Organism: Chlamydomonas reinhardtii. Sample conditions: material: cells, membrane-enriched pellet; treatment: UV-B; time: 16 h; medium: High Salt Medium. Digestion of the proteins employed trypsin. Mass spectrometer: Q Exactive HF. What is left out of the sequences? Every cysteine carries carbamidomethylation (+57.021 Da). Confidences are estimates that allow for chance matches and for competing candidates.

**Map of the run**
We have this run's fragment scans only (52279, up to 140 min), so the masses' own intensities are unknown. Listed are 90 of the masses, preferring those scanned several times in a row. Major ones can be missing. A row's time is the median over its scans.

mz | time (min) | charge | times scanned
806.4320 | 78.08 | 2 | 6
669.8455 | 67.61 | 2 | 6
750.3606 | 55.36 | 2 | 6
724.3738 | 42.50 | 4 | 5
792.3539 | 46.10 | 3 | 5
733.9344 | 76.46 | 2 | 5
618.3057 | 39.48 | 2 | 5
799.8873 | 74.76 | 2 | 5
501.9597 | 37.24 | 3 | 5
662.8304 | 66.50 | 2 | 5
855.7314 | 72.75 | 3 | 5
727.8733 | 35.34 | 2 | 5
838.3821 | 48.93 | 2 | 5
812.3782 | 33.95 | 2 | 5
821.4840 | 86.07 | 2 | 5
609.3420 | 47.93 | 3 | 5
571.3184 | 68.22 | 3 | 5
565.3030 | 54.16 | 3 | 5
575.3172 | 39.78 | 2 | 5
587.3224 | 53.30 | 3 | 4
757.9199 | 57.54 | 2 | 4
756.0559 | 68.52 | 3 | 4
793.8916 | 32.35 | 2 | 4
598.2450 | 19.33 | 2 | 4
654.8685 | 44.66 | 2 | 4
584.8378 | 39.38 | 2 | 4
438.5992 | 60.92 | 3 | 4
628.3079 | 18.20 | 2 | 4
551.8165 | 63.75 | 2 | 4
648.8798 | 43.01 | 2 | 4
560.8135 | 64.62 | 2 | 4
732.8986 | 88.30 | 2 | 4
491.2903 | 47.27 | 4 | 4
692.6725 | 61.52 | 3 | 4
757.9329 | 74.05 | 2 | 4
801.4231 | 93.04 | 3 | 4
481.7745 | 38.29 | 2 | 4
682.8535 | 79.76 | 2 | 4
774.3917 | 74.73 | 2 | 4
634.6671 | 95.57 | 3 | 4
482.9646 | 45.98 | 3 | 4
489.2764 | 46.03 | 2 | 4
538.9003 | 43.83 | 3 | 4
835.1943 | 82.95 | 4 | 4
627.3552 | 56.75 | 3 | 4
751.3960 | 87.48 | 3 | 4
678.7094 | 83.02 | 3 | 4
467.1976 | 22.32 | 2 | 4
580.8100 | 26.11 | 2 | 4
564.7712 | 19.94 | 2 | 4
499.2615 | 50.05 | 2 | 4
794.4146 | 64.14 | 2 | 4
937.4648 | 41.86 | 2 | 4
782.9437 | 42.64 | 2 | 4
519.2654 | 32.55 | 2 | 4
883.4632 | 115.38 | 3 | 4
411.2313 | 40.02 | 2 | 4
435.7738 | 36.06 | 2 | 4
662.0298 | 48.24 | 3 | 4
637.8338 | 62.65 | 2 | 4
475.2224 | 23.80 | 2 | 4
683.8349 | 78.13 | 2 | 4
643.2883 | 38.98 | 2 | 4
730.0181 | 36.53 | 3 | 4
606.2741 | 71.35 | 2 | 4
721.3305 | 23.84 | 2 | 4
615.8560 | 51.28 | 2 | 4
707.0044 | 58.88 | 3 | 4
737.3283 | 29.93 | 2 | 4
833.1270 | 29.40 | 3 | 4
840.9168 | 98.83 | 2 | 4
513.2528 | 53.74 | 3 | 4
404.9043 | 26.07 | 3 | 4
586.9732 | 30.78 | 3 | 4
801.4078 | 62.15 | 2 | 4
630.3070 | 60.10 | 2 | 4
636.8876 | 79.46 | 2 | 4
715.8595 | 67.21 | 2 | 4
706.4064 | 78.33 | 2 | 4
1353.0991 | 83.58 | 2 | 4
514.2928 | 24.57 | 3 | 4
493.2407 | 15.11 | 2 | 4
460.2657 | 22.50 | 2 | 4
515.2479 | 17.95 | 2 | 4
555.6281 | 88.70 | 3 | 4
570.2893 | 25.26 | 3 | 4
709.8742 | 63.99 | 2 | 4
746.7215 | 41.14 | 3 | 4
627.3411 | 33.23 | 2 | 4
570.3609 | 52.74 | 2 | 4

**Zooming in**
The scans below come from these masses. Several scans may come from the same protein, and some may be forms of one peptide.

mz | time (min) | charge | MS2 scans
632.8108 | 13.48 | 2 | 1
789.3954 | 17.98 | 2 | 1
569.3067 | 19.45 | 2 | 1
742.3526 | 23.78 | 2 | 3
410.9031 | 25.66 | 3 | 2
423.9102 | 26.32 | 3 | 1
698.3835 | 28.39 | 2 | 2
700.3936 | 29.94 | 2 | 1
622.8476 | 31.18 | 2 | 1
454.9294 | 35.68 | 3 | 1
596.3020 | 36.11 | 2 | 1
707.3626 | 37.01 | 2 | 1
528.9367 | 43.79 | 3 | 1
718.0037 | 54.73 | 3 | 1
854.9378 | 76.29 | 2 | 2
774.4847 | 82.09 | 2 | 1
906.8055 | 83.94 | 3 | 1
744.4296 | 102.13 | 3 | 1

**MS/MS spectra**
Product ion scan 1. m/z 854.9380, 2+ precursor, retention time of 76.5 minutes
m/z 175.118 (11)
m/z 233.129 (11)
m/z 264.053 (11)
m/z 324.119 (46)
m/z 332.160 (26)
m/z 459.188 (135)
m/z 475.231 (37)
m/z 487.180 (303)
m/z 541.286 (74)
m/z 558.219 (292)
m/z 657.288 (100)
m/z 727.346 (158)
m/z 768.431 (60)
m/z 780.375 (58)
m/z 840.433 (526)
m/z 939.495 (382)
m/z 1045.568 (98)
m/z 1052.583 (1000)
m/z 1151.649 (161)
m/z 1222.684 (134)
Candidates, best first:
- [-17.0265]-QDPYAVLVLADQTHR - secure
Protein: Uncharacterized protein (CHLRE_17g705000v5, A8IPQ9)
Marked peaks: 1052.583 [y9]; 840.433 [y7]; 939.495 [y8]; 487.180 [b4]; 558.219 [b5]; 1151.649 [y10]; 727.346 [y6]; 459.188 [a4]; 1222.684 [y11]; 657.288 [b6]; 541.286 [y4]; 324.119 [b3]; 332.160 [internal PYA]; 175.118 [y1]

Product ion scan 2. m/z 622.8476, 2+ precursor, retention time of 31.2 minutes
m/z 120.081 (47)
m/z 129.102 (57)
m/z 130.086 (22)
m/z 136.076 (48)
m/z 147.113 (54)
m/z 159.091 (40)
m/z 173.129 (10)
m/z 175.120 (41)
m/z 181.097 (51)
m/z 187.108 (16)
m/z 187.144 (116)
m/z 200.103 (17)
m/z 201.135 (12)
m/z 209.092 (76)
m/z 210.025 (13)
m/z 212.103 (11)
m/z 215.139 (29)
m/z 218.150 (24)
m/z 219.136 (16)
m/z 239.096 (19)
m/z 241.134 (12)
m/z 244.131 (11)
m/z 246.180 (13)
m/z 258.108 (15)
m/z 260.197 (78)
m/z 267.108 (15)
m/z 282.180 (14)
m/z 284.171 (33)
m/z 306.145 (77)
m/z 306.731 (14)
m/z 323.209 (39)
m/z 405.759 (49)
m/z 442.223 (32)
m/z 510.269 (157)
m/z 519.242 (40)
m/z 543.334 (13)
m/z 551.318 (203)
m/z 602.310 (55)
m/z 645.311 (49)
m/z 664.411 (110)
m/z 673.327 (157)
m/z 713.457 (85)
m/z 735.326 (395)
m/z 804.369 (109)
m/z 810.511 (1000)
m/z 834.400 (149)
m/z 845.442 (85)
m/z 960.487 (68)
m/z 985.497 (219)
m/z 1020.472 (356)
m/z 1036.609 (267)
Candidates, best first:
- [-17.0265]-QPPEPPKLDIK - secure
Protein: Uncharacterized protein (CHLRE_06g278125v5, A0A2K3DNX1)
Marked peaks: 810.511 [y7]; 1036.609 [y9]; 985.497 [b9]; 551.318 [internal PPKLD]; 713.457 [y6]; 260.197 [y2]; 306.145 [b3]; 209.092 [b2]; 129.102 [y1-H2O]; 147.113 [y1]; 181.097 [a2]; 405.759 [y7²⁺]; 323.209 [internal PPK]; 130.086 [y1-NH3]

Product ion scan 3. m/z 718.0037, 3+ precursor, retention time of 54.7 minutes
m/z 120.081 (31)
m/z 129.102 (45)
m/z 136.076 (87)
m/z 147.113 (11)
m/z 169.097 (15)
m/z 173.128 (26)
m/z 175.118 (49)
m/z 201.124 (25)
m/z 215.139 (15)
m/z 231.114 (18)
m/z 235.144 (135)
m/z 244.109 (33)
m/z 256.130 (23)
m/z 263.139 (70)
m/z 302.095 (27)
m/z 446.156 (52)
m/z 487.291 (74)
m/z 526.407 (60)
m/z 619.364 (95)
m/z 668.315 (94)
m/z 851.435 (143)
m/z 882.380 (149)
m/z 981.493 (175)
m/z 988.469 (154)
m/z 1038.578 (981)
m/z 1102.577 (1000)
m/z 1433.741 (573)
Candidates, best first: unknown

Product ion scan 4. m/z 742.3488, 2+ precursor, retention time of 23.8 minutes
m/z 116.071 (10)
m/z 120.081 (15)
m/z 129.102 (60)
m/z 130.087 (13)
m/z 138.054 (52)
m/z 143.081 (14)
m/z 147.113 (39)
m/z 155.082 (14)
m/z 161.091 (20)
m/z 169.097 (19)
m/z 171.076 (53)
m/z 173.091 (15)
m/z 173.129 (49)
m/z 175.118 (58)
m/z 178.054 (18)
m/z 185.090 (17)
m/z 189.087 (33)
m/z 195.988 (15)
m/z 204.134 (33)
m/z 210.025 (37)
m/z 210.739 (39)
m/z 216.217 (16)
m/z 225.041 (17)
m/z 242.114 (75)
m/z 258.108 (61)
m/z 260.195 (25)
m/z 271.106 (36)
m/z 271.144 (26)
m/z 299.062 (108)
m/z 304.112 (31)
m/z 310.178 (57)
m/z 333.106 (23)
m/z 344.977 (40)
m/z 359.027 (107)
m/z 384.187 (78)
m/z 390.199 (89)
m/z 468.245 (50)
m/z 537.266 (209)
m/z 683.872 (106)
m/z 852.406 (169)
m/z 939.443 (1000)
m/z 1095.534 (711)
Candidates, best first:
- STAEGVSTDVFGEGK - secure
Protein: Fungal lipase-type domain-containing protein (CHLRE_01g002400v5, A0A2K3E4U8)
Marked peaks: 939.443 [y9]; 1095.534 [y11]; 537.266 [y5]; 852.406 [y8]; 390.199 [y4]; 242.114 [b3-H2O]; 258.108 [internal AEG]; 129.102 [y1-H2O]; 171.076 [b2-H2O]; 147.113 [y1]; 189.087 [b2]; 204.134 [y2]; 304.112 [internal STD]; 161.091 [a2]; 173.091 [internal TA]; 120.081 [imm. F]; 155.082 [internal TA-H2O]; 130.087 [y1-NH3]

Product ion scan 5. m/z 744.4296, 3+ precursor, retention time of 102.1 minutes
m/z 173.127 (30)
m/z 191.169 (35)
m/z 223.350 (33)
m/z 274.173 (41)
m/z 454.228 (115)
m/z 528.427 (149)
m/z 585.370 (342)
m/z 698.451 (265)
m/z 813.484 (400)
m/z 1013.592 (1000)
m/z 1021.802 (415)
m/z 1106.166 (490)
Candidates, best first:
- VSLGNVLGGPQPVSLDIPLISR - uncertain
Protein: Uncharacterized protein (CHLRE_17g705000v5, A8IPQ9), if the peptide is right
Marked peaks: 1013.592 [y9]; 813.484 [y7]; 585.370 [y5]; 698.451 [y6]; 454.228 [b5-NH3]

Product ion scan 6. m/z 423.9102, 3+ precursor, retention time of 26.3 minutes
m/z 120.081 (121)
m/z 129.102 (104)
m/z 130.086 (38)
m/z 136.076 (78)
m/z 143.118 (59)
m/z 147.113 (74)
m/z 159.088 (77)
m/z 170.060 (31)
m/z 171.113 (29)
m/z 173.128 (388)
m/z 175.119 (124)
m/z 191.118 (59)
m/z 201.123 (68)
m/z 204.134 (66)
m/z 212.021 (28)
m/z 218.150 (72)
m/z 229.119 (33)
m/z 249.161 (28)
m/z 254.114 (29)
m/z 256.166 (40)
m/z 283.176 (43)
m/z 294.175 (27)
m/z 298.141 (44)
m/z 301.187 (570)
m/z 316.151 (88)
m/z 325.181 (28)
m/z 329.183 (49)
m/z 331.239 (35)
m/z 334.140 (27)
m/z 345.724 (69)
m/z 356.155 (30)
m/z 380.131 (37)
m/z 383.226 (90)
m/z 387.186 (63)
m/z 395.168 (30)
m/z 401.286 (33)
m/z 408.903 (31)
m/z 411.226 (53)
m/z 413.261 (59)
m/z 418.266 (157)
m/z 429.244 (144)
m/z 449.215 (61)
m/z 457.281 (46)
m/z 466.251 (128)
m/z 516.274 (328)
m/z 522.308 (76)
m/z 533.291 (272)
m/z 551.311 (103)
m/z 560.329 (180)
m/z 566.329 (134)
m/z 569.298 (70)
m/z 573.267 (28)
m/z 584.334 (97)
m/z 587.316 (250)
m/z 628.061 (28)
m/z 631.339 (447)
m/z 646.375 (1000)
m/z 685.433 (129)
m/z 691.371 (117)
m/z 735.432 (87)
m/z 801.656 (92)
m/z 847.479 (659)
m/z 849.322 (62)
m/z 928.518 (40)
Candidates, best first:
- GTGLVGVVASGAPGK - secure
Protein: Uncharacterized protein (CHLRE_12g509750v5, A8IKI9)
Marked peaks: 301.187 [y3]; 516.274 [y6]; 587.316 [y7]; 429.244 [y5]; 566.329 [b7-H2O]; 129.102 [y1-H2O]; 584.334 [b7]; 147.113 [y1]; 569.298 [y7-H2O]; 204.134 [y2]; 329.183 [b4]; 283.176 [y3-H2O]; 256.166 [internal VGV]; 130.086 [y1-NH3]

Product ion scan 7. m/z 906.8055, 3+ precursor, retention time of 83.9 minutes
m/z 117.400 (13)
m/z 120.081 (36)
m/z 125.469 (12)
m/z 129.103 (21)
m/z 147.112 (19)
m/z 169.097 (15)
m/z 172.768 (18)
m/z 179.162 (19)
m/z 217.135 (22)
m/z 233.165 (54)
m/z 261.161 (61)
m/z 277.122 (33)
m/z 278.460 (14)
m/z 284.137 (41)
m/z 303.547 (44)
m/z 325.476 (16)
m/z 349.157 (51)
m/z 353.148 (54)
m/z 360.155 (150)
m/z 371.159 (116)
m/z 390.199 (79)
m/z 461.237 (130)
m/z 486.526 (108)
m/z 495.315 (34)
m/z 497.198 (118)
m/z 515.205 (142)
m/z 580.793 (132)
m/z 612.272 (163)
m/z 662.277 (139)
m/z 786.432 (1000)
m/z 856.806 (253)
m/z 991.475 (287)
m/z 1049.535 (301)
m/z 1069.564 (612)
Candidates, best first:
- IFEAVVTKPVDFTSDPWPAISEAAK - probable
Protein: Uncharacterized protein (CHLRE_17g705000v5, A8IPQ9)
Marked peaks: 786.432 [y8]; 1069.564 [y10]; 461.237 [b4]; 390.199 [b3]; 261.161 [b2]; 233.165 [a2]; 284.137 [internal PW]; 120.081 [imm. F]; 129.103 [y1-H2O]; 147.112 [y1]; 169.097 [internal PA]

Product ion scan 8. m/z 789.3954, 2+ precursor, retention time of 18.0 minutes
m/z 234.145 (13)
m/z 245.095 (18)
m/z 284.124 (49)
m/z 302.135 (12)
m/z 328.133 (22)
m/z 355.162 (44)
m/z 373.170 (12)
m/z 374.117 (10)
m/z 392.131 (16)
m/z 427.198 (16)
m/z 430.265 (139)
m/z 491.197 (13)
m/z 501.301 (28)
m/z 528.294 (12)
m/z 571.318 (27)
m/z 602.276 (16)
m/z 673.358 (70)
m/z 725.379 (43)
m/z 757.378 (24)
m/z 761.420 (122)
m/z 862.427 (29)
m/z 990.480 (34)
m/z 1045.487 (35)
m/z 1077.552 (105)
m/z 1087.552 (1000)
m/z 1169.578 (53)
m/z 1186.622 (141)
Candidates, best first:
- [+27.9949]-TATAQTTNPYAPVSK - probable
Protein: Uncharacterized protein (CHLRE_17g705000v5, A8IPQ9)
Marked peaks: 430.265 [y4]; 761.420 [y7]; 1077.552 [y10]; 284.124 [b3-H2O]; 355.162 [b4-H2O]; 501.301 [y5]; 602.276 [b6]; 234.145 [y2]; 302.135 [b3]; 373.170 [b4]

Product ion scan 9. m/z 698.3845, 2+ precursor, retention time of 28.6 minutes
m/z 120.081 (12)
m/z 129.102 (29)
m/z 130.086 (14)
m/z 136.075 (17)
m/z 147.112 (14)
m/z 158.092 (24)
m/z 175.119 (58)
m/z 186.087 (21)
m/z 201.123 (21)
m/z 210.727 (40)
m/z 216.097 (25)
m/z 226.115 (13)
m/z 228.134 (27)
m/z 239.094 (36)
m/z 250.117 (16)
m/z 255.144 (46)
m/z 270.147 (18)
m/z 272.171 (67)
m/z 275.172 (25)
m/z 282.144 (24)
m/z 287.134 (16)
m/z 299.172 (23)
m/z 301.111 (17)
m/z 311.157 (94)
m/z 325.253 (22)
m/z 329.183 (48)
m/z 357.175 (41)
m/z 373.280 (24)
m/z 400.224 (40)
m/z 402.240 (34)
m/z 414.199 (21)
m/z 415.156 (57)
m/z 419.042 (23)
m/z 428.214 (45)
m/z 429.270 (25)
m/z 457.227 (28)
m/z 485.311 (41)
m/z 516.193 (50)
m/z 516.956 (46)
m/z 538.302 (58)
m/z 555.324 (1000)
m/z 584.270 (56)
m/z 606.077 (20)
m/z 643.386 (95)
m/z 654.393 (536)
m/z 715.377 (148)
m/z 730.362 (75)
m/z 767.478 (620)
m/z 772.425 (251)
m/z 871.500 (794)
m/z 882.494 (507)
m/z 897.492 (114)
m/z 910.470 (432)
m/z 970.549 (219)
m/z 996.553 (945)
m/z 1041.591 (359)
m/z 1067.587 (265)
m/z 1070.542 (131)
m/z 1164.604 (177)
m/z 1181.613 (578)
Candidates, best first:
- ITNANDIVPSVPR - secure
Protein: Fungal lipase-type domain-containing protein (CHLRE_01g002400v5, A0A2K3E4U8)
Marked peaks: 555.324 [y5]; 996.553 [y9]; 767.478 [y7]; 1181.613 [y11]; 654.393 [y6]; 882.494 [y8]; 1067.587 [y10]; 1164.604 [y11-NH3]; 272.171 [y2]; 175.119 [y1]; 538.302 [y5-NH3]; 415.156 [internal NAND]; 329.183 [b3]; 255.144 [y2-NH3]; 400.224 [b4]; 216.097 [internal TN]; 158.092 [y1-NH3]; 186.087 [internal NA]; 414.199 [internal ANDI]; 287.134 [internal TNA]

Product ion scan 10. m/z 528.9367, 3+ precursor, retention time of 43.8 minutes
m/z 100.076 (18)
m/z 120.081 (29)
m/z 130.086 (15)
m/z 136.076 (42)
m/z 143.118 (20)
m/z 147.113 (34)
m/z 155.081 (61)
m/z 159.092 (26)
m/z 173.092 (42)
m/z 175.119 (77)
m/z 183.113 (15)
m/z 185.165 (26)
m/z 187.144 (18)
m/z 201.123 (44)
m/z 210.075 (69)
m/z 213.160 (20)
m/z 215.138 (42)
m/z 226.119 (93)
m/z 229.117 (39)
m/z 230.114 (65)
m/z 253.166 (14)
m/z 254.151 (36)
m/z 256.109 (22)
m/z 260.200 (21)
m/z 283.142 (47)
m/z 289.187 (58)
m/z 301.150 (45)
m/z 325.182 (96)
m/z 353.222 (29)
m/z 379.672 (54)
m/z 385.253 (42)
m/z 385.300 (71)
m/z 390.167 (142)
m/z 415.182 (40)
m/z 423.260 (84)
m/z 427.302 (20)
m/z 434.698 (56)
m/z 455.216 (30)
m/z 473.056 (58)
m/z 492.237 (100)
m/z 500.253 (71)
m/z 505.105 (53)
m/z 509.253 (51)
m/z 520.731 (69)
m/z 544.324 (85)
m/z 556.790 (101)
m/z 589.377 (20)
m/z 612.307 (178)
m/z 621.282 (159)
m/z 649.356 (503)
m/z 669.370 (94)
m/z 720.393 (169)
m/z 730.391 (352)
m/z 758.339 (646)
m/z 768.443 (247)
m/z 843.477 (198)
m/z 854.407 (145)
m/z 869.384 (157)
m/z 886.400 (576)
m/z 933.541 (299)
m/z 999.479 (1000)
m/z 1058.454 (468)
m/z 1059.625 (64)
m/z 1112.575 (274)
Candidates, best first:
- ATATQILQHEWMR - secure
Protein: Uncharacterized protein (CHLRE_17g705000v5, A8IPQ9)
Marked peaks: 999.479 [y7]; 758.339 [y5]; 886.400 [y6]; 1112.575 [y8]; 612.307 [y9-NH3²⁺]; 621.282 [y4]; 869.384 [y6-NH3]; 556.790 [y8²⁺]; 492.237 [y3]; 226.119 [b3-H2O]; 175.119 [y1]; 500.253 [y7²⁺]; 230.114 [internal TQ]; 155.081 [b2-H2O]; 434.698 [y6-H2O²⁺]; 379.672 [y5²⁺]; 283.142 [internal ATQ-H2O]; 301.150 [internal ATQ]; 173.092 [b2]; 455.216 [b5-H2O]; 159.092 [imm. W]

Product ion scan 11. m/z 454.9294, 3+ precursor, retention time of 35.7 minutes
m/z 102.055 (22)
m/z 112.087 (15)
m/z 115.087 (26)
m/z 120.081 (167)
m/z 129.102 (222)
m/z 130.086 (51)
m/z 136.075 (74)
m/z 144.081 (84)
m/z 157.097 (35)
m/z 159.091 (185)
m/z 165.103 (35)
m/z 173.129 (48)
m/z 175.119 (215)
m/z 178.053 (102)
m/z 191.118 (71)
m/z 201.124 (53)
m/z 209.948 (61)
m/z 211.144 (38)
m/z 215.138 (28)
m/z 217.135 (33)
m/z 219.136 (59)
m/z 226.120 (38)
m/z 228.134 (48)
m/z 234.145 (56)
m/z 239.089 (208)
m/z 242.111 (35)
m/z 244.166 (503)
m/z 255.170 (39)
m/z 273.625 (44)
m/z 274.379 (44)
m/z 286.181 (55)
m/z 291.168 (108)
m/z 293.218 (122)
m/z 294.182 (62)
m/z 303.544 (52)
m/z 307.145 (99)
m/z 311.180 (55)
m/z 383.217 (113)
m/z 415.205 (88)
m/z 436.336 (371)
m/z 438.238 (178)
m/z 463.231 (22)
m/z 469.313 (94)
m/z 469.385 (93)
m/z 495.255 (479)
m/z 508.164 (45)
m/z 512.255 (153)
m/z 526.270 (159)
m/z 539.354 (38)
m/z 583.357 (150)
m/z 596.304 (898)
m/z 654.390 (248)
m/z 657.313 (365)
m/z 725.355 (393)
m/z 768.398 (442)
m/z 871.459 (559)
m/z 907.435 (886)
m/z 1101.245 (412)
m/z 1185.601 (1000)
Candidates, best first:
- KIGLGNALTGFGSK - secure
Protein: Coatomer subunit delta (CHLRE_02g089100v5, A8I901)
Marked peaks: 596.304 [y6]; 495.255 [y5]; 654.390 [b7]; 129.102 [y1-H2O]; 438.238 [y4]; 120.081 [imm. F]; 583.357 [b6]; 291.168 [y3]; 469.313 [b5]; 234.145 [y2]; 130.086 [y1-NH3]; 228.134 [internal GLG]

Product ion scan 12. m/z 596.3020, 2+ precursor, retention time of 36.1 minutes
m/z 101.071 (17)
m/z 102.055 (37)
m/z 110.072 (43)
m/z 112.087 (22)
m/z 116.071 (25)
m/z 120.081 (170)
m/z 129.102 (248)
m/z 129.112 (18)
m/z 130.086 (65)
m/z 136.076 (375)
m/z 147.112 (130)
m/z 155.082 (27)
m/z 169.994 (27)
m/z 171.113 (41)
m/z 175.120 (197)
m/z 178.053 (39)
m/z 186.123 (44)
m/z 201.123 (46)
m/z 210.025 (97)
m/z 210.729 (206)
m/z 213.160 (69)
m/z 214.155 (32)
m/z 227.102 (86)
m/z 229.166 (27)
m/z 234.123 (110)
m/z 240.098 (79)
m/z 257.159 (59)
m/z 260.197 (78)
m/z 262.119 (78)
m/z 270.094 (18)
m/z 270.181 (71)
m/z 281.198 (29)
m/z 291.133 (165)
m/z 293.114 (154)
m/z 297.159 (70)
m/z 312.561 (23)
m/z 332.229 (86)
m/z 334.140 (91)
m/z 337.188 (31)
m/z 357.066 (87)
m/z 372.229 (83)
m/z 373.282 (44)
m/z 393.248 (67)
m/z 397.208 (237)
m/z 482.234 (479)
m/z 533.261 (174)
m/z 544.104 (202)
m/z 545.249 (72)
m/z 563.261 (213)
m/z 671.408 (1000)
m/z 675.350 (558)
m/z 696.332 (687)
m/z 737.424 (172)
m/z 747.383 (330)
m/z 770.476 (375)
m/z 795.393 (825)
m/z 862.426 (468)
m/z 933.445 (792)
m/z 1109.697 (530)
Candidates, best first:
- [-17.0265]-QTALVVDSGYR - favoured
Protein: Actin-related protein (CHLRE_06g249200v5, A0A2K3DLT7), if the peptide is right
Marked peaks: 795.393 [y7]; 696.332 [y6]; 482.234 [y4]; 136.076 [imm. Y]; 397.208 [b4]; 175.120 [y1]; 112.087 [imm. R-NH3]; 129.112 [imm. R]; 101.071 [imm. Q]

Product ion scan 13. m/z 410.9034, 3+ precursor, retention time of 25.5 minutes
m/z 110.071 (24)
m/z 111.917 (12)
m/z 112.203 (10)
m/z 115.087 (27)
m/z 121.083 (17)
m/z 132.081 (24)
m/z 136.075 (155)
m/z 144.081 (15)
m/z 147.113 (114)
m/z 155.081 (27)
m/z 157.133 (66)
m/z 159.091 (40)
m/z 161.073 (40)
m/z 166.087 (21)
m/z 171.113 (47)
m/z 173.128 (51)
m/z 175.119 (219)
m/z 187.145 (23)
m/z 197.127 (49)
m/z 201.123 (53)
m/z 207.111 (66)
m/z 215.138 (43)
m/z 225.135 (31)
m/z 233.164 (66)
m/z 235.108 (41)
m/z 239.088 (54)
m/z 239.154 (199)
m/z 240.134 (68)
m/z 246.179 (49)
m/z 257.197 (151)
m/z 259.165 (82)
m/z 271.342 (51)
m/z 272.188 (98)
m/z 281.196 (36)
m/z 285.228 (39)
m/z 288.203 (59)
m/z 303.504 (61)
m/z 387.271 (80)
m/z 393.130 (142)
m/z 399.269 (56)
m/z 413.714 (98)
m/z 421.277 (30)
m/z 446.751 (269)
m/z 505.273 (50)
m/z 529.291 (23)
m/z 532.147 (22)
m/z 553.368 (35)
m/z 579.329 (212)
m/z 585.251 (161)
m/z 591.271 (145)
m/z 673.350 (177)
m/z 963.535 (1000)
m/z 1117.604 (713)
Candidates, best first:
- LGPAAYDVLRR - probable
Protein: Peptide-methionine (R)-S-oxide reductase (MSRB1, V9P7H6)
Marked peaks: 963.535 [y8]; 1117.604 [y10]; 446.751 [y7²⁺]; 175.119 [y1]; 136.075 [imm. Y]; 272.188 [y4²⁺]; 240.134 [internal PAA]; 207.111 [internal AY-CO]; 171.113 [b2]; 235.108 [internal AY]; 155.081 [internal GP]

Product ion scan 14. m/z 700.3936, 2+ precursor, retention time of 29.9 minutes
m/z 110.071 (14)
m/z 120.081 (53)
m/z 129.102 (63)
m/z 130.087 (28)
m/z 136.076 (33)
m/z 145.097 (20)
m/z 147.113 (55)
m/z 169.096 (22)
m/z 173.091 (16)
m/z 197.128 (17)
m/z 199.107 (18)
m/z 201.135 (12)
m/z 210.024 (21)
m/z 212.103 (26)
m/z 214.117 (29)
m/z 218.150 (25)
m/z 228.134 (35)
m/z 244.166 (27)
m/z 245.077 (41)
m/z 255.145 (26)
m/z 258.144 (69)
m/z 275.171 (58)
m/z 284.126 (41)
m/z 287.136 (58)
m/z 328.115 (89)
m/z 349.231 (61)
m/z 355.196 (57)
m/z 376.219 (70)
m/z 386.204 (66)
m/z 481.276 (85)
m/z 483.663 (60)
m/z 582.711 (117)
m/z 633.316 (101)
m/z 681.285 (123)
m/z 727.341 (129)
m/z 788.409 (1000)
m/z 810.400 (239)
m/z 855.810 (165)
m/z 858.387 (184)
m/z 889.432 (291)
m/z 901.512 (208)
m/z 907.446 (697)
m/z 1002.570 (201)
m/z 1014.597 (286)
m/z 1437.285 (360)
Candidates, best first:
- TAGGVLLPESVTQK - secure
Protein: Protein groES (CHLRE_03g178450v5, A8IDN1)
Marked peaks: 788.409 [y7]; 1014.597 [y9]; 901.512 [y8]; 481.276 [b6-H2O]; 376.219 [y3]; 258.144 [y2-NH3]; 386.204 [b5]; 129.102 [y1-H2O]; 275.171 [y2]; 287.136 [b4]; 147.113 [y1]; 214.117 [internal GGV]; 130.087 [y1-NH3]; 212.103 [b3-H2O]; 145.097 [a2]; 173.091 [b2]

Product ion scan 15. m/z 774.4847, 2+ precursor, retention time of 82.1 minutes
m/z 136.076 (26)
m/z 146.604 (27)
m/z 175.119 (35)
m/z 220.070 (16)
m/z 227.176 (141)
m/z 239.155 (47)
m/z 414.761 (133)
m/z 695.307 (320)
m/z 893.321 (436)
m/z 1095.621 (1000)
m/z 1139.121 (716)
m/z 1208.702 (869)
Candidates, best first:
- LLILGGGPAGVILAQR - probable
Protein: FAD/NAD(P)-binding domain-containing protein (CHLRE_12g555803v5, A0A2K3D749)
Marked peaks: 1095.621 [y12]; 1208.702 [y13]; 227.176 [b2]; 175.119 [y1]

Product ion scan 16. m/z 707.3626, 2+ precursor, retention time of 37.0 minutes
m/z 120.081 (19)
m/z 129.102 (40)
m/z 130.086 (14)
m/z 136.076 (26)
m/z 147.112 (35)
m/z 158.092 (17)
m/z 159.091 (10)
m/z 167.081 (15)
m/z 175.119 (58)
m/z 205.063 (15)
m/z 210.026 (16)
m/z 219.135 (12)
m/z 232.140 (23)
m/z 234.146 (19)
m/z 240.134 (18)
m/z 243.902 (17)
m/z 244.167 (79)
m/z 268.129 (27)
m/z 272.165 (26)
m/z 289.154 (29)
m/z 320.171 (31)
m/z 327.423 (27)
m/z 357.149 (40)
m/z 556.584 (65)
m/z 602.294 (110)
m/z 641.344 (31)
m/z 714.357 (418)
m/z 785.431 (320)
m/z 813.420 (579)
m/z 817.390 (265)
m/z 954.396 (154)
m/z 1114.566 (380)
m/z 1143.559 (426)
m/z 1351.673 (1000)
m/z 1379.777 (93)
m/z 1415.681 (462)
Candidates, best first: not identified

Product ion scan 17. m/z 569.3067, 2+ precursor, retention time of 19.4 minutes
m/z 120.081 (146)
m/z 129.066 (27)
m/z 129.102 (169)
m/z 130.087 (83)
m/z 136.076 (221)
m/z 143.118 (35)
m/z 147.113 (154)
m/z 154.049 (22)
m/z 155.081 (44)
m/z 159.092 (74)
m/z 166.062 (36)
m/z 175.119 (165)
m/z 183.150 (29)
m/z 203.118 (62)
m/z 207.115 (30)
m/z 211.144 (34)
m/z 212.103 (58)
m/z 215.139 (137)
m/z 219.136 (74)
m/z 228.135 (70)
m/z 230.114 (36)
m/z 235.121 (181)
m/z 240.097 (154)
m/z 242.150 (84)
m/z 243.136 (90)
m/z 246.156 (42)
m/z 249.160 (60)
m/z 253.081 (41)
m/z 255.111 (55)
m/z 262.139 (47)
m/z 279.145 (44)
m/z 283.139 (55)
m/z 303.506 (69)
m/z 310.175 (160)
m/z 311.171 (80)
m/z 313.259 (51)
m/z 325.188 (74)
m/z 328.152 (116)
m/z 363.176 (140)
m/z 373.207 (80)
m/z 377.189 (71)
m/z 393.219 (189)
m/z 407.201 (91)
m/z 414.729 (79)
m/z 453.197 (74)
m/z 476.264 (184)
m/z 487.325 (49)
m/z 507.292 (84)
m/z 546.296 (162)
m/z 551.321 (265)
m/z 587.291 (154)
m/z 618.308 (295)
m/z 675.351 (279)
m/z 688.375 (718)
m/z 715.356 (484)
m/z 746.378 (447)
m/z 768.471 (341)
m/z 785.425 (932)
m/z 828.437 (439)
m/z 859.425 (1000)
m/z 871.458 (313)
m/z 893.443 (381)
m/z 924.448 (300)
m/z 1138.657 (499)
Candidates, best first:
- [-17.0265]-QQIPHQIYK - secure
Protein: Mitochondrial import inner membrane translocase subunit Tim21 (CHLRE_09g405550v5, A0A2K3DF96)
Marked peaks: 785.425 [y6]; 688.375 [y5]; 715.356 [b6]; 828.437 [b7]; 551.321 [y4]; 136.076 [imm. Y]; 393.219 [y6²⁺]; 476.264 [internal QIPH]; 129.102 [y1-H2O]; 310.175 [y2]; 147.113 [y1]; 240.097 [b2]; 587.291 [b5]; 363.176 [internal PHQ]; 130.087 [y1-NH3]; 414.729 [b7²⁺]; 325.188 [a3]; 212.103 [a2]

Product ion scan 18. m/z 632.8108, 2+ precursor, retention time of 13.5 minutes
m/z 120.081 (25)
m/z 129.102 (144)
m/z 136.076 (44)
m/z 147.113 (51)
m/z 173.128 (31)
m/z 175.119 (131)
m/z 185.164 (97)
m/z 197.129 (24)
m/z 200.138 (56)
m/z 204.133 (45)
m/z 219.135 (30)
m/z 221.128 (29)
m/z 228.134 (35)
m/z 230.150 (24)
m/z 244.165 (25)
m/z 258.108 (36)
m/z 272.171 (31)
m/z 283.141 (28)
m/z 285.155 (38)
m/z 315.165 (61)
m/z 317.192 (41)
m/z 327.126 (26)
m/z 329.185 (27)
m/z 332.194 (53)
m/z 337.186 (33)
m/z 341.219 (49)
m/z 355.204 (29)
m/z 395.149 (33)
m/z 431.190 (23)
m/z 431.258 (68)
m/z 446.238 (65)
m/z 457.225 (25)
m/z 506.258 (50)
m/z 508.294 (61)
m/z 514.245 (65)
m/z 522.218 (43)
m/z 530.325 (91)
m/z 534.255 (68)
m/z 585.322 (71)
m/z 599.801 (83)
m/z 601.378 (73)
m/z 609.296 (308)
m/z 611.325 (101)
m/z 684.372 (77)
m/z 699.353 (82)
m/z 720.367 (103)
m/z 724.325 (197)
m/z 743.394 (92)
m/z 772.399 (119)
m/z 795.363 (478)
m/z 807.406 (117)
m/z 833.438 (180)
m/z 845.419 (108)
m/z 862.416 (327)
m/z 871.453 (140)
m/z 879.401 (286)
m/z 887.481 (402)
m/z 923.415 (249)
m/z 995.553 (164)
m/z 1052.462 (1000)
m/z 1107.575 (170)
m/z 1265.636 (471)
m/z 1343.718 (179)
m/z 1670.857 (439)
Candidates, best first:
- LVEQADYEAAR - secure
Protein: Uncharacterized protein (CHLRE_06g308850v5, A0A2K3DRI2)
Marked peaks: 1052.462 [y9]; 795.363 [y7]; 609.296 [y5]; 923.415 [y8]; 724.325 [y6]; 175.119 [y1]; 185.164 [a2]; 446.238 [y4]; 136.076 [imm. Y]; 317.192 [y3]

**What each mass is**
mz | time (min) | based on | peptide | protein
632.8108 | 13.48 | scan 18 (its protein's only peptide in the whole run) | LVEQADYEAAR | Uncharacterized protein (A0A2K3DRI2) (rests on one peptide)
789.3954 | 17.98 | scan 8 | [+27.9949]-TATAQTTNPYAPVSK | Uncharacterized protein (A8IPQ9)
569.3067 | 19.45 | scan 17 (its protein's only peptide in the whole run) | [-17.0265]-QQIPHQIYK | Mitochondrial import inner membrane translocase subunit Tim21 (A0A2K3DF96) (rests on one peptide)
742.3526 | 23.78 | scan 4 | STAEGVSTDVFGEGK | Fungal lipase-type domain-containing protein (A0A2K3E4U8)
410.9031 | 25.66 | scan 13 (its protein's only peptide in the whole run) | LGPAAYDVLRR | MSRB1 (rests on one peptide)
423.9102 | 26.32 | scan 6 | GTGLVGVVASGAPGK | Uncharacterized protein (A8IKI9)
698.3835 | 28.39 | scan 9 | ITNANDIVPSVPR | Fungal lipase-type domain-containing protein (A0A2K3E4U8)
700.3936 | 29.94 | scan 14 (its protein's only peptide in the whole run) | TAGGVLLPESVTQK | Protein groES (A8IDN1) (rests on one peptide)
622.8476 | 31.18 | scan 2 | [-17.0265]-QPPEPPKLDIK | Uncharacterized protein (A0A2K3DNX1)
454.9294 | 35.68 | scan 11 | KIGLGNALTGFGSK | Coatomer subunit delta (A8I901)
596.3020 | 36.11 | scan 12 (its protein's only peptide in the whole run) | [-17.0265]-QTALVVDSGYR (uncertain) | Actin-related protein (A0A2K3DLT7), if the peptide is right (rests on one peptide)
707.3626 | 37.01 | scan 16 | unknown | -
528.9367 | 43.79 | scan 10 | ATATQILQHEWMR | Uncharacterized protein (A8IPQ9)
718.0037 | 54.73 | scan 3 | unknown | -
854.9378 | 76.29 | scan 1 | [-17.0265]-QDPYAVLVLADQTHR | Uncharacterized protein (A8IPQ9)
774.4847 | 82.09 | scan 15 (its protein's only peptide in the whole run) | LLILGGGPAGVILAQR | FAD/NAD(P)-binding domain-containing protein (A0A2K3D749) (rests on one peptide)
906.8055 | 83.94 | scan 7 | IFEAVVTKPVDFTSDPWPAISEAAK | Uncharacterized protein (A8IPQ9)
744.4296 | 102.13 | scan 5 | VSLGNVLGGPQPVSLDIPLISR (uncertain) | Uncharacterized protein (A8IPQ9), if the peptide is right

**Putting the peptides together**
- Scans 1, 7, 8 and 10: 4 peptides of Uncharacterized protein (CHLRE_17g705000v5, A8IPQ9). These scans cover residues 33-47, 136-150, 379-403 and 418-430 of its 613 residues. Scan 5 may belong here too.
- Scans 4 and 9: 2 peptides of Fungal lipase-type domain-containing protein (CHLRE_01g002400v5, A0A2K3E4U8). These scans cover residues 99-111 and 135-149 of its 229 residues.